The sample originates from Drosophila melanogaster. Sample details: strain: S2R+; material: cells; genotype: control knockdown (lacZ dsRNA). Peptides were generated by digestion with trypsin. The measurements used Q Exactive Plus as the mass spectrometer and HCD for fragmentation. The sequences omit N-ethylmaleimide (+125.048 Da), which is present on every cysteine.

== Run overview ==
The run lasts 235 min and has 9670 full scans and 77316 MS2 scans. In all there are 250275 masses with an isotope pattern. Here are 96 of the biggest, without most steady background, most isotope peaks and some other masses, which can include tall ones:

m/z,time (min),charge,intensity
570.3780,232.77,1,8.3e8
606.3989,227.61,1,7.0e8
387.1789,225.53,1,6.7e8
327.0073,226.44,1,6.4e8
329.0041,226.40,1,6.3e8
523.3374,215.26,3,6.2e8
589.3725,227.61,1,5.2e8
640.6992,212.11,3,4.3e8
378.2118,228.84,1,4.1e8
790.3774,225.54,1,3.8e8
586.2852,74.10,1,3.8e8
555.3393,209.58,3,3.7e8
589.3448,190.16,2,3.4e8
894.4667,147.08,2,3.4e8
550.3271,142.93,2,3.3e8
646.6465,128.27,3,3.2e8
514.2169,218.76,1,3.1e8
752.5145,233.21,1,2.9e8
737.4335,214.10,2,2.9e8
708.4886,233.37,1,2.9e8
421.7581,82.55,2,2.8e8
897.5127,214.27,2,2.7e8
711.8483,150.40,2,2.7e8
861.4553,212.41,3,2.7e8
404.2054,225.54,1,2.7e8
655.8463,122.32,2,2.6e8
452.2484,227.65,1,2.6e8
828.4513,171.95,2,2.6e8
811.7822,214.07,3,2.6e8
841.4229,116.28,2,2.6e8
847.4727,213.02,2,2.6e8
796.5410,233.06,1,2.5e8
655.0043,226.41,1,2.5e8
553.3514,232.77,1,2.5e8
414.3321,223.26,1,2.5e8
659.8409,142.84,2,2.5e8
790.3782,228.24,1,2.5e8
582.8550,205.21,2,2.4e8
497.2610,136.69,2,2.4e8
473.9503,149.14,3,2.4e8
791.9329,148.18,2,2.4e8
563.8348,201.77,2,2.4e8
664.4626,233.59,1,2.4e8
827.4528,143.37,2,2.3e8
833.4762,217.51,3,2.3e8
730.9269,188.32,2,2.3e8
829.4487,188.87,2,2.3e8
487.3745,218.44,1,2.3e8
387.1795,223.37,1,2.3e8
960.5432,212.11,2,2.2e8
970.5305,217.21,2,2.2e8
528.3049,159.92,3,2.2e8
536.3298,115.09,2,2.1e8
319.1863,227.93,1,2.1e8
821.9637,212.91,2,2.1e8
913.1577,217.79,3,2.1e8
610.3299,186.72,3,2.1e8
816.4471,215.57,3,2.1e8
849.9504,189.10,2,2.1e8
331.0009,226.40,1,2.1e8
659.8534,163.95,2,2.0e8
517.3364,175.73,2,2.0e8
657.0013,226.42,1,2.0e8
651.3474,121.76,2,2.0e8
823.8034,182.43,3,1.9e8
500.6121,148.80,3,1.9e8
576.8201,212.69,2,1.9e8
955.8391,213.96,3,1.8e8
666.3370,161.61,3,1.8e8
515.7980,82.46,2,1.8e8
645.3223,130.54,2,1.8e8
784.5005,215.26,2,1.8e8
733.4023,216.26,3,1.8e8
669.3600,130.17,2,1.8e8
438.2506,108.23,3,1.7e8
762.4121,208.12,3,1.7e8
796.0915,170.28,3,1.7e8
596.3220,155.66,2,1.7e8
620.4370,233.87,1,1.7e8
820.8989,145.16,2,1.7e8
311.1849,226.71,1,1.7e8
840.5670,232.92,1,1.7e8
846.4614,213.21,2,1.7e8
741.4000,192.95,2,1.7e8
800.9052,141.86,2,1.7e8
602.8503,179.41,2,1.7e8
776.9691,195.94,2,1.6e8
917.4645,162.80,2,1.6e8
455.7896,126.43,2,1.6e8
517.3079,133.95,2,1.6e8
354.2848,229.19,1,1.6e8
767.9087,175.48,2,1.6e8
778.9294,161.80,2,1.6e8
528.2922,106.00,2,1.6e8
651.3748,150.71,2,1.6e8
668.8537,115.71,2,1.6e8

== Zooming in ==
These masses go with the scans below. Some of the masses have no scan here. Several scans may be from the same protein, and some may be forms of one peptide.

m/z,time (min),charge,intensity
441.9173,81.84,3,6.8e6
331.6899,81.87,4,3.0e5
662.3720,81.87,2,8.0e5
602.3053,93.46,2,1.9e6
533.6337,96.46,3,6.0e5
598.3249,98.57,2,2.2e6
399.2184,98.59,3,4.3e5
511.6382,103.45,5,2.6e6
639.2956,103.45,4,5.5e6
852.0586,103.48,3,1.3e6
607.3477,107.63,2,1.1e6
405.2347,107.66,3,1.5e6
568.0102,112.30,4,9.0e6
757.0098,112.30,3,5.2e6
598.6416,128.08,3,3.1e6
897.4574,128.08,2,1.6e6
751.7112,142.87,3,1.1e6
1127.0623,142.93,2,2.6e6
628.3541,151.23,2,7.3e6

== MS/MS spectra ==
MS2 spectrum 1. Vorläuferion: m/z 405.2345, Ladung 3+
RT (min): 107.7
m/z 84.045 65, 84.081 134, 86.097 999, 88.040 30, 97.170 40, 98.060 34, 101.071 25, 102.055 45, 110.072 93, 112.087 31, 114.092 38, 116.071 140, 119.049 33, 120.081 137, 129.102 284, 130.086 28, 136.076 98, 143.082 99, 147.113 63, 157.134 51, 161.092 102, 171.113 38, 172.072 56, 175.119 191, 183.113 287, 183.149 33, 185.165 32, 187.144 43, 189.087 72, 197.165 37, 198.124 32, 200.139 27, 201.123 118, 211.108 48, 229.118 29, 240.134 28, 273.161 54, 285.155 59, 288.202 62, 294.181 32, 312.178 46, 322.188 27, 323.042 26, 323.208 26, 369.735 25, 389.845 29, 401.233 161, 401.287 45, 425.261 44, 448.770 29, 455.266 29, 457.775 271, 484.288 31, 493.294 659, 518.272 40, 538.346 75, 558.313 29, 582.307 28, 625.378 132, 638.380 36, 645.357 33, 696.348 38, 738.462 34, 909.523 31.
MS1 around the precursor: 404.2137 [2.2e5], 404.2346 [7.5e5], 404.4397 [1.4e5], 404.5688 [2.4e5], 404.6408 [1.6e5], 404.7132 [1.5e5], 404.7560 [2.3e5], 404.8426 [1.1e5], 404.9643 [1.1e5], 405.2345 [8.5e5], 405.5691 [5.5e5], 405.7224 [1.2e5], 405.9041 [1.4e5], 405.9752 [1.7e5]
Identified fragments: 175.119 [y1 +R] | 288.202 [y2 +L] | 401.287 [y3 +L] | 645.357 [y5 +DE] | 401.233 [y6(2+) +R] | 457.775 [y7(2+) +L] | 493.294 [y8(2+) +A] | 229.118 [b2 +EV] | 448.770 [y7-18(2+)] | 484.288 [y8-18(2+)] | 211.108 [b2-18] | 102.055 [a1] | 201.123 [a2] | 171.113 [internal-VA] | 84.045 [imm. E-18] | 86.097 [imm. L/I] | 88.040 [imm. D] | 112.087 [imm. R-17]
Candidate: EVALRDELLR
Conf.: 99%
Runners-up: none found
From: Karst, isoform E (kst, A8JNJ6)
Likely co-fragmented peptide: STIGNISLIHR (3+), giving 189.087 [b2] | 312.178 [y2] | 425.261 [y3] | 538.346 [y4] | 625.378 [y5] | 738.462 [y6] | 909.523 [y8]

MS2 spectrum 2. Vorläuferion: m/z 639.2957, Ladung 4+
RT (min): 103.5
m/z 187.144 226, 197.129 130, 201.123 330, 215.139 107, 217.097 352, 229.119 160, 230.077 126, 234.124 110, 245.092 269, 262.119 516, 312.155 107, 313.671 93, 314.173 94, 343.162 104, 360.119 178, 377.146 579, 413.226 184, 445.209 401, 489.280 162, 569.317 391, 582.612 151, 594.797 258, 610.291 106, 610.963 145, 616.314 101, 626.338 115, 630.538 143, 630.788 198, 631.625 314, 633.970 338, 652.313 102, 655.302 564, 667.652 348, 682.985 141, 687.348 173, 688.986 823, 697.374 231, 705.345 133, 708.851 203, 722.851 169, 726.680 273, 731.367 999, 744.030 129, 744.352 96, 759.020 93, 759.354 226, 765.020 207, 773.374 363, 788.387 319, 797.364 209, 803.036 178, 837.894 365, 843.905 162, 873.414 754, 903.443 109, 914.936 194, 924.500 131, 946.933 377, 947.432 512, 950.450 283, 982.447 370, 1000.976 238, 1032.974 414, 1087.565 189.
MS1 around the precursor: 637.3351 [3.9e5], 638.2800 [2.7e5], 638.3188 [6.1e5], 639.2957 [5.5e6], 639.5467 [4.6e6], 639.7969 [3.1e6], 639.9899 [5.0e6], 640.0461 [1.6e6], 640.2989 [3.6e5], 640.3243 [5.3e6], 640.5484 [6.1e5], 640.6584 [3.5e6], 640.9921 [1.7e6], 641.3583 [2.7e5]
Identified fragments: 489.280 [y4] | 626.338 [y5 +H] | 313.671 [y5(2+)] | 903.443 [y7 +NY] | 594.797 [y9(2+) +RE] | 652.313 [y10(2+) +D] | 708.851 [y11(2+) +L] | 773.374 [y12(2+) +E] | 837.894 [y13(2+) +E] | 873.414 [y14(2+) +A] | 582.612 [y14(3+)] | 946.933 [y15(2+) +M(ox)] | 631.625 [y15(3+)] | 982.447 [y16(2+) +A] | 655.302 [y16(3+)] | 1032.974 [y17(2+) +T] | 688.986 [y17(3+)] | 726.680 [y18(3+) +L] | 765.020 [y19(3+) +D] | 803.036 [y20(3+) +N] | 262.119 [b2 +FN] | 377.146 [b3 +D] | 914.936 [y15-64(2+)] | 950.450 [y16-64(2+)] | 1000.976 [y17-64(2+)] | 245.092 [b2-17] | 360.119 [b3-17] | 234.124 [a2] | 201.123 [internal-DL-28] | 229.119 [internal-DL] | 230.077 [internal-ND] | 343.162 [internal-NDL] | 947.432 [y15(2+) 13C]
Candidate: FNDLTAM(ox)AEELDRENYHGKER
Conf.: 99%
Runners-up: none found
From: Karst, isoform E (kst, A8JNJ6)
Likely co-fragmented peptide: LTQNPNYYNLQGVTHR (3+), giving 215.139 [b2] | 413.226 [y3] | 569.317 [y5] | 697.374 [y6] | 924.500 [y8] | 1087.565 [y9]

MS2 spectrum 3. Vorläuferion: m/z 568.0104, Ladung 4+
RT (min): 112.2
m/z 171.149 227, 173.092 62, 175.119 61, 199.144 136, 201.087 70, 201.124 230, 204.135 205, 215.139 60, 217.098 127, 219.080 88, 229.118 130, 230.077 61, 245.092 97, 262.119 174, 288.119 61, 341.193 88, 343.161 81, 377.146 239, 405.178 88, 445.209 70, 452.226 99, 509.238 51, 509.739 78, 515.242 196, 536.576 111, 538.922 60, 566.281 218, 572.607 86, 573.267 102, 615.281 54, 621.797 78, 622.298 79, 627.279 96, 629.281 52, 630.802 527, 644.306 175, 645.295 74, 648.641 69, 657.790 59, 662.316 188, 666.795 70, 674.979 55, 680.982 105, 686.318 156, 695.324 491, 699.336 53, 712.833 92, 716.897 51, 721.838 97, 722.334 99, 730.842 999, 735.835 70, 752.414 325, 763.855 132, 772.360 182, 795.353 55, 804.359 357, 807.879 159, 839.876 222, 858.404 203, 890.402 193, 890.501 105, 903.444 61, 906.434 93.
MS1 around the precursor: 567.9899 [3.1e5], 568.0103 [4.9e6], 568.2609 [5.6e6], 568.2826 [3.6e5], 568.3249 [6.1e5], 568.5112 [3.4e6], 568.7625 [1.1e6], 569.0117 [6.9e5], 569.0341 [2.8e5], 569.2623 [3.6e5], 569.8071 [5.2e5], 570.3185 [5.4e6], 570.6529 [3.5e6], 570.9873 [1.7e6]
Compared with scan 2, the neutral mass is about 285.14 Da lighter. The peaks in common include scan 2's b2 and b3. Moved by the same mass, divided by the ion's charge: that scan's y4 to 204.135 (y2 here), y5 to 341.193 (y3 here), y9(2+) to 452.226 (y7(2+) here), y10(2+) to 509.739 (y8(2+) here), y11(2+) to 566.281 (y9(2+) here).
Identified fragments: 204.135 [y2 +GK] | 341.193 [y3 +H] | 903.444 [y7] | 452.226 [y7(2+)] | 509.739 [y8(2+) +D] | 566.281 [y9(2+) +L] | 630.802 [y10(2+) +E] | 695.324 [y11(2+) +E] | 730.842 [y12(2+) +A] | 804.359 [y13(2+) +M(ox)] | 536.576 [y13(3+)] | 839.876 [y14(2+) +A] | 890.402 [y15(2+) +T] | 262.119 [b2 +FN] | 377.146 [b3 +D] | 662.316 [b6 +LTA] | 621.797 [y10-18(2+)] | 686.318 [y11-18(2+)] | 721.838 [y12-18(2+)] | 722.334 [y12-17(2+)] | 772.360 [y13-64(2+)] | 795.353 [y13-18(2+)] | 807.879 [y14-64(2+)] | 858.404 [y15-64(2+)] | 245.092 [b2-17] | 573.267 [b5-18] | 644.306 [b6-18] | 173.092 [internal-TA] | 201.087 [internal-AE] | 201.124 [internal-DL-28] | 215.139 [internal-LT] | 219.080 [internal-AM(ox)] | 229.118 [internal-DL] | 230.077 [internal-ND] | 343.161 [internal-NDL] | 622.298 [y10-18(2+) 13C]
Candidate: FNDLTAM(ox)AEELDRENYHGK
Conf.: 99%
Runners-up: none found
From: Karst, isoform E (kst, A8JNJ6)

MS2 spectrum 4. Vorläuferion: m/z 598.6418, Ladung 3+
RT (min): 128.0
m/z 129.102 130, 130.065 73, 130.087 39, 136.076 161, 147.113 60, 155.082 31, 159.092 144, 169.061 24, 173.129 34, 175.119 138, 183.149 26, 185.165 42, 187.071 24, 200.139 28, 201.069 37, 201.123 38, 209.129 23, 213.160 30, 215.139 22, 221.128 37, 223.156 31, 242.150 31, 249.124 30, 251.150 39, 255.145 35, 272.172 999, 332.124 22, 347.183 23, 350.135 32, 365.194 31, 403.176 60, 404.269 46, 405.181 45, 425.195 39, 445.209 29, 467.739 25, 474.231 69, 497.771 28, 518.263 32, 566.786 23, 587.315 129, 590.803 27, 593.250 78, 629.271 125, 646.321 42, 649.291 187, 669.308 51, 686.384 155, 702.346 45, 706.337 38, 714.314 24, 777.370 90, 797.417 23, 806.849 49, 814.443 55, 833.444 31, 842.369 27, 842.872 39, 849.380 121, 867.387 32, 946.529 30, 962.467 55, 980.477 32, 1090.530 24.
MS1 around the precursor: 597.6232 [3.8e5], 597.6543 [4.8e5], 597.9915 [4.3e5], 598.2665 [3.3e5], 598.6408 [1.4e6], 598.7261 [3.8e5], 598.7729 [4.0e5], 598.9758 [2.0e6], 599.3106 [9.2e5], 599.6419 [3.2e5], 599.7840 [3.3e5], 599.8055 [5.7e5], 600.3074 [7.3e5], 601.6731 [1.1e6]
Identified fragments: 175.119 [y1 +R] | 272.172 [y2 +P] | 474.231 [y4 +SD] | 587.315 [y5 +L] | 686.384 [y6 +V] | 814.443 [y7 +Q] | 187.071 [b2 +EG] | 350.135 [b3 +Y] | 867.387 [b7] | 980.477 [b8 +I] | 255.145 [y2-17] | 797.417 [y7-17] | 169.061 [b2-18] | 332.124 [b3-18] | 445.209 [b4-18] | 702.346 [b6-18] | 849.380 [b7-18] | 425.195 [b7-18(2+)] | 962.467 [b8-18] | 1090.530 [b9-18] | 173.129 [internal-LS-28] | 185.165 [internal-VL-28] | 201.123 [internal-LS] | 213.160 [internal-VL] | 242.150 [internal-IQ] | 405.181 [internal-KEM(ox)] | 518.263 [internal-LKEM(ox)] | 136.076 [imm. Y]
Candidate: EGYLKEM(ox)IQVLSDPR
Conf.: 99%
Runners-up: none found
From: Karst, isoform E (kst, A8JNJ6)

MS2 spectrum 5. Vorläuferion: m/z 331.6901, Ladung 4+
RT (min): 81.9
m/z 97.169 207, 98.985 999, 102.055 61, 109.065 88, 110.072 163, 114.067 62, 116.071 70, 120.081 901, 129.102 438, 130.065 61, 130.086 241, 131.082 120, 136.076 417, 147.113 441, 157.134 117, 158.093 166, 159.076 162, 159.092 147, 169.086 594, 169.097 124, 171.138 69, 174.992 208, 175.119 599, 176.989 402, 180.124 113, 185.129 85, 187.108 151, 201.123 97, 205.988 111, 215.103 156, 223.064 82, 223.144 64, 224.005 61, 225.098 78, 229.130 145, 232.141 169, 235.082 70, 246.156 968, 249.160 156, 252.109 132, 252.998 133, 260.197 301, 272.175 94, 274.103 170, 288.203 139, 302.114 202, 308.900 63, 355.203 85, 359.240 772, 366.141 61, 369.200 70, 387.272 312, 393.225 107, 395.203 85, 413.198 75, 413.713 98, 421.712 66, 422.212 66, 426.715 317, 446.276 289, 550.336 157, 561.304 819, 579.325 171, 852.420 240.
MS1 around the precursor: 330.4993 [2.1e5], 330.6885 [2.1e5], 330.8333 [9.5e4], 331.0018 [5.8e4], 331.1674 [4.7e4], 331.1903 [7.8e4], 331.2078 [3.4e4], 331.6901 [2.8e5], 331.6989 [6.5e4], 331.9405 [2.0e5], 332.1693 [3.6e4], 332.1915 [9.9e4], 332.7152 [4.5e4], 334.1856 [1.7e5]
Identified fragments: 175.119 [y1 +R] | 246.156 [y2 +A] | 359.240 [y3 +L] | 180.124 [y3(2+)] | 395.203 [b3 +KHE] | 579.325 [b5 +AI] | 369.200 [b7(2+) +SA] | 852.420 [b8 +D] | 426.715 [b8(2+)] | 158.093 [y1-17] | 229.130 [y2-17] | 274.103 [internal-SAD] | 102.055 [imm. E] | 110.072 [imm. H]
Candidate: KHEAISADILAR
Conf.: 99%
Runners-up: none found
From: Karst, isoform E (kst, A8JNJ6)

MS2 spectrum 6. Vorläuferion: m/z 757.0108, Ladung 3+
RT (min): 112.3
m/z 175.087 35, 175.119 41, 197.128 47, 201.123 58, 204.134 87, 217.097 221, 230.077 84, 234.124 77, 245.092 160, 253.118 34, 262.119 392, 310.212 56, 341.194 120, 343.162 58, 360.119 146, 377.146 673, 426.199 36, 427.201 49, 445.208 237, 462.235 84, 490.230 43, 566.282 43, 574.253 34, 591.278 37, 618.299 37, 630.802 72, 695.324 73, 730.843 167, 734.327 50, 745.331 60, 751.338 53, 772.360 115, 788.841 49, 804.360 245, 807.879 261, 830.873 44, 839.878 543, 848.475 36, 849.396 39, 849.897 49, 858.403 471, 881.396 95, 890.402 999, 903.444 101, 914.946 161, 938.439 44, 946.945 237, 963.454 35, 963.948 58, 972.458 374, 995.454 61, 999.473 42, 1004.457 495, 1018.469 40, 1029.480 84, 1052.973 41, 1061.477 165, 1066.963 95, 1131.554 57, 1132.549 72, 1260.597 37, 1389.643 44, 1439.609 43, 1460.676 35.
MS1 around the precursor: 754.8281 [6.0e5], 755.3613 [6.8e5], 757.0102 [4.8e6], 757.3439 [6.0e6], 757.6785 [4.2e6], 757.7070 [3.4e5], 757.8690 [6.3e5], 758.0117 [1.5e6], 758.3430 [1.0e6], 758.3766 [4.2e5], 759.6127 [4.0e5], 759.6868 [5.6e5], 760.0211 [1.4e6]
Same neutral mass as scan 3, in a different charge state and at about the same time. Shared peaks include scan 3's y7, y9(2+), y10(2+), y11(2+), y12(2+), y13(2+), y14(2+) and y15(2+).
Identified fragments: 204.134 [y2 +GK] | 341.194 [y3 +H] | 618.299 [y5 +NY] | 903.444 [y7 +RE] | 1018.469 [y8 +D] | 1131.554 [y9 +L] | 566.282 [y9(2+)] | 1260.597 [y10 +E] | 630.802 [y10(2+)] | 1389.643 [y11 +E] | 695.324 [y11(2+)] | 1460.676 [y12 +A] | 730.843 [y12(2+)] | 804.360 [y13(2+) +M(ox)] | 839.878 [y14(2+) +A] | 890.402 [y15(2+) +T] | 946.945 [y16(2+) +L] | 1004.457 [y17(2+) +D] | 1061.477 [y18(2+) +N] | 262.119 [b2 +FN] | 377.146 [b3 +D] | 490.230 [b4 +L] | 591.278 [b5 +T] | 772.360 [y13-64(2+)] | 807.879 [y14-64(2+)] | 830.873 [y14-18(2+)] | 858.403 [y15-64(2+)] | 881.396 [y15-18(2+)] | 914.946 [y16-64(2+)] | 938.439 [y16-17(2+)] | 972.458 [y17-64(2+)] | 995.454 [y17-18(2+)] | 1029.480 [y18-64(2+)] | 245.092 [b2-17] | 360.119 [b3-17] | 574.253 [b5-17] | 234.124 [a2] | 462.235 [a4] | 751.338 [p-17(3+)] | 230.077 [internal-ND] | 343.162 [internal-NDL] | 1132.549 [y9 13C]
Candidate: FNDLTAM(ox)AEELDRENYHGK
Conf.: 99%
Runners-up: none found
From: Karst, isoform E (kst, A8JNJ6)

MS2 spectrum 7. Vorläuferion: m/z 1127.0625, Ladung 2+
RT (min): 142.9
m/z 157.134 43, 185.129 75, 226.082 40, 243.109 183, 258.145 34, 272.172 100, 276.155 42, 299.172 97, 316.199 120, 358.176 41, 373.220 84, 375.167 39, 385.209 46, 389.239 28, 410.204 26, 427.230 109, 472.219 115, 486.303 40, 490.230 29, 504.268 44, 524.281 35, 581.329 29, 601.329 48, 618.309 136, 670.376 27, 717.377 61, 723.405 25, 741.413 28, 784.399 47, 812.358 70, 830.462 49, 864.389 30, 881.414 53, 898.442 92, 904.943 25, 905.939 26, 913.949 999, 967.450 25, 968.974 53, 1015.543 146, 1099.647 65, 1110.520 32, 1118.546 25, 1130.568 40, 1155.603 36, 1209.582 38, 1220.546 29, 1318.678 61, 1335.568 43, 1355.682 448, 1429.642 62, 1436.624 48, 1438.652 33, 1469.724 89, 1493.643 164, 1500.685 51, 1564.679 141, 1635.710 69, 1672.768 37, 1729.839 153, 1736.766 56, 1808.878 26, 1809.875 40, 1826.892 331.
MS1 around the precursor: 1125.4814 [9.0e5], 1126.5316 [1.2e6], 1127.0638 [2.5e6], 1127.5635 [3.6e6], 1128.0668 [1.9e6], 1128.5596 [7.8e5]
Identified fragments: 276.155 [y2 +EK] | 389.239 [y3 +I] | 504.268 [y4 +D] | 618.309 [y5 +N] | 717.377 [y6 +V] | 830.462 [y7 +L] | 1015.543 [y9 +GQ] | 1130.568 [y10 +D] | 1355.682 [y12 +PQ] | 1469.724 [y13 +N] | 1729.839 [y15 +PY] | 1826.892 [y16 +P] | 913.949 [y16(2+)] | 185.129 [b2 +AL] | 299.172 [b3 +N] | 427.230 [b4 +Q] | 524.281 [b5 +P] | 784.399 [b7 +PY] | 898.442 [b8 +N] | 258.145 [y2-18] | 1808.878 [y16-18] | 1809.875 [y16-17] | 904.943 [y16-18(2+)] | 968.974 [y17-18(2+)] | 410.204 [b4-17] | 881.414 [b8-17] | 157.134 [a2] | 1118.546 [p-17(2+)] | 243.109 [internal-NQ] | 358.176 [internal-PPY] | 375.167 [internal-PYN] | 472.219 [internal-PPYN]
Candidate: ALNQPPYNPQDGQLVNDIEK
Conf.: 99%
Runners-up: none found
From: Karst, isoform E (kst, A8JNJ6)

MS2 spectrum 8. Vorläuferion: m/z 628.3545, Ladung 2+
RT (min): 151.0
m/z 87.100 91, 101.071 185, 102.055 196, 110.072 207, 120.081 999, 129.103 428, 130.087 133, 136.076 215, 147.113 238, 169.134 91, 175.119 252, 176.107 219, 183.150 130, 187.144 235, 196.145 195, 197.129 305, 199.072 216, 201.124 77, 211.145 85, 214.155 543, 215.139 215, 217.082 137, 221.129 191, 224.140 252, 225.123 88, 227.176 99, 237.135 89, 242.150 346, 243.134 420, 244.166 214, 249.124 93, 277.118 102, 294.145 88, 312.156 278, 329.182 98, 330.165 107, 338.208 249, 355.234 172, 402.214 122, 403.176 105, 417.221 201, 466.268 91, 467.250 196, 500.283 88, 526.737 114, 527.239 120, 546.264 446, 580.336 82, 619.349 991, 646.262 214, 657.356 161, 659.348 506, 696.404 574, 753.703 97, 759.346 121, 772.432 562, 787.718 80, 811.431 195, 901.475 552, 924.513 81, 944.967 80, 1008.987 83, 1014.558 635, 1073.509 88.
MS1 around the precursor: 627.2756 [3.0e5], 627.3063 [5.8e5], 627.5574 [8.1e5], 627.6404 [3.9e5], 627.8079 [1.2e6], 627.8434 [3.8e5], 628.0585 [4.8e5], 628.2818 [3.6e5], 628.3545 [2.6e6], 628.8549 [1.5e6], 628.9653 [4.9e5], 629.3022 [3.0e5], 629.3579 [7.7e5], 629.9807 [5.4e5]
Identified fragments: 175.119 [y1 +R] | 417.221 [y3 +NQ] | 546.264 [y4 +E] | 659.348 [y5 +L] | 772.432 [y6 +L] | 901.475 [y7 +E] | 1014.558 [y8 +L] | 242.150 [b2 +QL] | 355.234 [b3 +L] | 224.140 [b2-18] | 225.123 [b2-17] | 338.208 [b3-17] | 466.268 [b4-18] | 467.250 [b4-17] | 580.336 [b5-17] | 101.071 [a1] | 214.155 [a2] | 619.349 [p-18(2+)] | 215.139 [internal-LE-28] | 227.176 [internal-LL] | 243.134 [internal-LE] | 102.055 [imm. E]
Candidate: QLLELLENQR
Conf.: 99%
Runners-up: none found
From: Karst, isoform E (kst, A8JNJ6)

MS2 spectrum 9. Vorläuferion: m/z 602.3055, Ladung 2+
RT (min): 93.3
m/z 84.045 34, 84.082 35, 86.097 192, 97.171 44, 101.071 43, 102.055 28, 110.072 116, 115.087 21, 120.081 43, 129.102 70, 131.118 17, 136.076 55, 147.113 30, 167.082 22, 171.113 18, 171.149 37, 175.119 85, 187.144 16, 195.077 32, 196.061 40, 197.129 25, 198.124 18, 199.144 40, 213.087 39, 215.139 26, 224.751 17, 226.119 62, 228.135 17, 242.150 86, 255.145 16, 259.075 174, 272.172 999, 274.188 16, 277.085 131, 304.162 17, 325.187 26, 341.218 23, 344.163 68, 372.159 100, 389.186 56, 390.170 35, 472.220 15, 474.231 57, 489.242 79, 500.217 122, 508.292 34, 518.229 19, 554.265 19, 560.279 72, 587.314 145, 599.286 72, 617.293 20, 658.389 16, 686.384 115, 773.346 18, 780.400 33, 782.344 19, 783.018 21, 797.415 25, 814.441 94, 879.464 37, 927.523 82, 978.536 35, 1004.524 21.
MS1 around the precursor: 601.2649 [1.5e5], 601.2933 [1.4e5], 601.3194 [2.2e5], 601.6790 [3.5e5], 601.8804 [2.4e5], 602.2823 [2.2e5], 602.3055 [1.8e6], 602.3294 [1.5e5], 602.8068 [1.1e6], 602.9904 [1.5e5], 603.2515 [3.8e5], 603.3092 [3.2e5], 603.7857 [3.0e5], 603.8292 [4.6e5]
Against scan 4, this peptide measures about 590.31 Da lighter. Shared peaks include scan 4's y1, y2, y4, y5, y6 and y7. Moved by the same mass: that scan's b7 to 277.085 (b2 here), b8 to 390.170 (b3 here).
Identified fragments: 175.119 [y1 +R] | 272.172 [y2 +P] | 474.231 [y4 +SD] | 587.314 [y5 +L] | 686.384 [y6 +V] | 814.441 [y7 +Q] | 927.523 [y8 +I] | 277.085 [b2 +EM(ox)] | 390.170 [b3 +I] | 518.229 [b4 +Q] | 617.293 [b5 +V] | 255.145 [y2-17] | 797.415 [y7-17] | 213.087 [b2-64] | 259.075 [b2-18] | 372.159 [b3-18] | 500.217 [b4-18] | 599.286 [b5-18] | 102.055 [a1] | 228.135 [internal-QV] | 242.150 [internal-IQ] | 341.218 [internal-IQV] | 389.186 [internal-M(ox)IQ] | 84.045 [imm. E-18] | 86.097 [imm. L/I] | 101.071 [imm. Q]
Candidate: EM(ox)IQVLSDPR
Conf.: 99%
Runners-up: none found
From: Karst, isoform E (kst, A8JNJ6)

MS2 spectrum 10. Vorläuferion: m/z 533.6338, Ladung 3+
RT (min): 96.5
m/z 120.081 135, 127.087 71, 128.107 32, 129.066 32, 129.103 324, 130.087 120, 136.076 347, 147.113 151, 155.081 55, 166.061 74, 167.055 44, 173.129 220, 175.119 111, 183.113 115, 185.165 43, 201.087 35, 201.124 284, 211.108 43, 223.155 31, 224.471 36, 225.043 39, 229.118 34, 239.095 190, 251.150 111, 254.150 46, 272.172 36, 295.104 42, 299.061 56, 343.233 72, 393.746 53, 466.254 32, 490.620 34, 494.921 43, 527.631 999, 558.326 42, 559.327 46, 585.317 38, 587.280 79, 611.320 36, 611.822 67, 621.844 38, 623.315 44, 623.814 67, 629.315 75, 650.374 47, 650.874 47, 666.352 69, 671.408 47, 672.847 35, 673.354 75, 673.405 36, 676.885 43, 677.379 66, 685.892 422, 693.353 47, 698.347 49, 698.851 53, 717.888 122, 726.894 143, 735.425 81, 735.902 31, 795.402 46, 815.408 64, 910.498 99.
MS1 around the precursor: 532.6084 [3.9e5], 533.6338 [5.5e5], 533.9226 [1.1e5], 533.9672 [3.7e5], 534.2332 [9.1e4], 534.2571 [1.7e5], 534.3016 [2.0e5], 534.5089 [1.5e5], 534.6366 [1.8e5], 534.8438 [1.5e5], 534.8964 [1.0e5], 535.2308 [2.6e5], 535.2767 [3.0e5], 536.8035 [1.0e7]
Compared with scan 1, the neutral mass is about 385.20 Da heavier. Recurring here: that scan's b2. Shifted by that mass, divided by the ion's charge: scan 1's y2 to 673.405 (y5 here), y7(2+) to 650.374 (y10(2+) here), y8(2+) to 685.892 (y11(2+) here).
Identified fragments: 147.113 [y1 +K] | 673.405 [y5] | 393.746 [y6(2+) +L] | 650.374 [y10(2+)] | 685.892 [y11(2+) +A] | 735.425 [y12(2+) +V] | 490.620 [y12(3+)] | 229.118 [b2 +EV] | 726.894 [b12(2+)] | 129.103 [y1-18] | 130.087 [y1-17] | 585.317 [y9-17(2+)] | 676.885 [y11-18(2+)] | 677.379 [y11-17(2+)] | 211.108 [b2-18] | 666.352 [b6-18] | 795.402 [b7-18] | 717.888 [b12-18(2+)] | 201.124 [a2] | 527.631 [p-18(3+)] | 650.874 [y10(2+) 13C]
Candidate: EVALRDELLRQEK
Conf.: 99%
Runners-up: none found
From: Karst, isoform E (kst, A8JNJ6)

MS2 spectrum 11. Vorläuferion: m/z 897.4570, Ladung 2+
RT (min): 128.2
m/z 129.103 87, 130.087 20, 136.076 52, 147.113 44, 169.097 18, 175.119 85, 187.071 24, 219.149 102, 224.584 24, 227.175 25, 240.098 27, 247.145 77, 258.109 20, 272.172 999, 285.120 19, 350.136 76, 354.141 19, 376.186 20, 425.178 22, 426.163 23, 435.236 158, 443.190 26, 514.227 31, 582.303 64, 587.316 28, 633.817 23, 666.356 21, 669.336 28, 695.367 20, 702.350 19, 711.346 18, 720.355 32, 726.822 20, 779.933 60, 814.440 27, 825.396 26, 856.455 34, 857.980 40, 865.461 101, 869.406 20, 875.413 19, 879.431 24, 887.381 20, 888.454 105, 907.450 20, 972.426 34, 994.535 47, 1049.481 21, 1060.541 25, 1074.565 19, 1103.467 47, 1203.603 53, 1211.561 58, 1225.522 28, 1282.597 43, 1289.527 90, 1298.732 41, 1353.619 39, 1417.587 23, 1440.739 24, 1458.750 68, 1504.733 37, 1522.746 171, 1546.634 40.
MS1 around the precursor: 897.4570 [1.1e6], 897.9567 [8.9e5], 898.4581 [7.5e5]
Same neutral mass as scan 4, at another charge and at about the same time. The peaks in common include that scan's b2, b3, y1, y2, y5 and y7.
Identified fragments: 175.119 [y1 +R] | 272.172 [y2 +P] | 587.316 [y5 +LSD] | 814.440 [y7 +QV] | 1074.565 [y9 +M(ox)I] | 1203.603 [y10 +E] | 666.356 [y11(2+) +K] | 187.071 [b2 +EG] | 350.136 [b3 +Y] | 720.355 [b6 +LKE] | 1522.746 [b13] | 702.350 [b6-18] | 1458.750 [b13-64] | 1504.733 [b13-18] | 865.461 [p-64(2+)] | 888.454 [p-18(2+)] | 136.076 [imm. Y]
Candidate: EGYLKEM(ox)IQVLSDPR
Conf.: 99%
Runners-up: none found
From: Karst, isoform E (kst, A8JNJ6)

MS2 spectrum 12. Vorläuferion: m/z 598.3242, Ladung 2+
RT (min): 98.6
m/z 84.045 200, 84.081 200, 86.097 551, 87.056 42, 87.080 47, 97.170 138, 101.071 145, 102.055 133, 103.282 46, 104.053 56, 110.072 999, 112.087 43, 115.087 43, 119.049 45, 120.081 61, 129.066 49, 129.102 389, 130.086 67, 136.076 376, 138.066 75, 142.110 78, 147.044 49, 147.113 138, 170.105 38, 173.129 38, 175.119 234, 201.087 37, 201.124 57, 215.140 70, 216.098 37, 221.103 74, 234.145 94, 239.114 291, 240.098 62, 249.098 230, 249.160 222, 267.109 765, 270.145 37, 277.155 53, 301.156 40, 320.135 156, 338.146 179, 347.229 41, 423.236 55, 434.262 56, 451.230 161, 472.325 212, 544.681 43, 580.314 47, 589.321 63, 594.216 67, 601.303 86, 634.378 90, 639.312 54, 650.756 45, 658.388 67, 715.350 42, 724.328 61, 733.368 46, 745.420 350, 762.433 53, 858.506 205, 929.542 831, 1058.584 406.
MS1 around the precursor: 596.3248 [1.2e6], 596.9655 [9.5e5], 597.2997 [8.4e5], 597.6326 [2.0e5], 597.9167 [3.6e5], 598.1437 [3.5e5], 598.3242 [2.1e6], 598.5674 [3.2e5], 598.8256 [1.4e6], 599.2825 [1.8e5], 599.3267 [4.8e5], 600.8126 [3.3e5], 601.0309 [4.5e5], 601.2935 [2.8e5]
Compared with scan 5, this peptide measures about 128.10 Da lighter. Shared peaks include that scan's y1. Moved by the same mass: scan 5's b3 to 267.109 (b2 here), b5 to 451.230 (b4 here), b8 to 724.328 (b7 here).
Identified fragments: 175.119 [y1 +R] | 472.325 [y4 +ILA] | 658.388 [y6 +AD] | 745.420 [y7 +S] | 858.506 [y8 +I] | 929.542 [y9 +A] | 1058.584 [y10 +E] | 267.109 [b2 +HE] | 338.146 [b3 +A] | 451.230 [b4 +I] | 724.328 [b7 +SAD] | 249.098 [b2-18] | 320.135 [b3-18] | 239.114 [a2] | 423.236 [a4] | 589.321 [p-18(2+)] | 173.129 [internal-IS-28] | 201.087 [internal-EA] | 201.124 [internal-IS] | 84.045 [imm. E-18] | 86.097 [imm. L/I] | 102.055 [imm. E] | 110.072 [imm. H] | 112.087 [imm. R-17]
Candidate: HEAISADILAR
Conf.: 99%
Runners-up: none found
From: Karst, isoform E (kst, A8JNJ6)

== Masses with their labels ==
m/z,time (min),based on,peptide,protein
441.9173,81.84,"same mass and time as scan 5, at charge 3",KHEAISADILAR,kst
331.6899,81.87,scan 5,KHEAISADILAR,kst
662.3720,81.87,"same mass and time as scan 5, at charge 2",KHEAISADILAR,kst
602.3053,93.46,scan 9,EM(ox)IQVLSDPR,kst
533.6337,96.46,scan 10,EVALRDELLRQEK,kst
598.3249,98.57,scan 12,HEAISADILAR,kst
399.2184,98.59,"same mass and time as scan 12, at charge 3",HEAISADILAR,kst
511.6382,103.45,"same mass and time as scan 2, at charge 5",FNDLTAM(ox)AEELDRENYHGKER,kst
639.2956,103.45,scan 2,FNDLTAM(ox)AEELDRENYHGKER,kst
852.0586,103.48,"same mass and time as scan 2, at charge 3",FNDLTAM(ox)AEELDRENYHGKER,kst
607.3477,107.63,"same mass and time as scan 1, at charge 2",EVALRDELLR,kst
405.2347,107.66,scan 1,EVALRDELLR,kst
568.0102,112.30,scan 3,FNDLTAM(ox)AEELDRENYHGK,kst
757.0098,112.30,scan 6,FNDLTAM(ox)AEELDRENYHGK,kst
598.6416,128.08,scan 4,EGYLKEM(ox)IQVLSDPR,kst
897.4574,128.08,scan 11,EGYLKEM(ox)IQVLSDPR,kst
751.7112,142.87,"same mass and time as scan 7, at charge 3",ALNQPPYNPQDGQLVNDIEK,kst
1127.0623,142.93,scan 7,ALNQPPYNPQDGQLVNDIEK,kst
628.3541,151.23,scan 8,QLLELLENQR,kst

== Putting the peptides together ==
- Scans 1, 2, 3, 4, 5, 6, 7, 8, 9, 10, 11 and 12: 10 peptides of Karst, isoform E (kst, A8JNJ6). These scans cover residues 400-419, 432-444, 460-474, 485-496, 500-520 and 534-543 of its 4337 residues.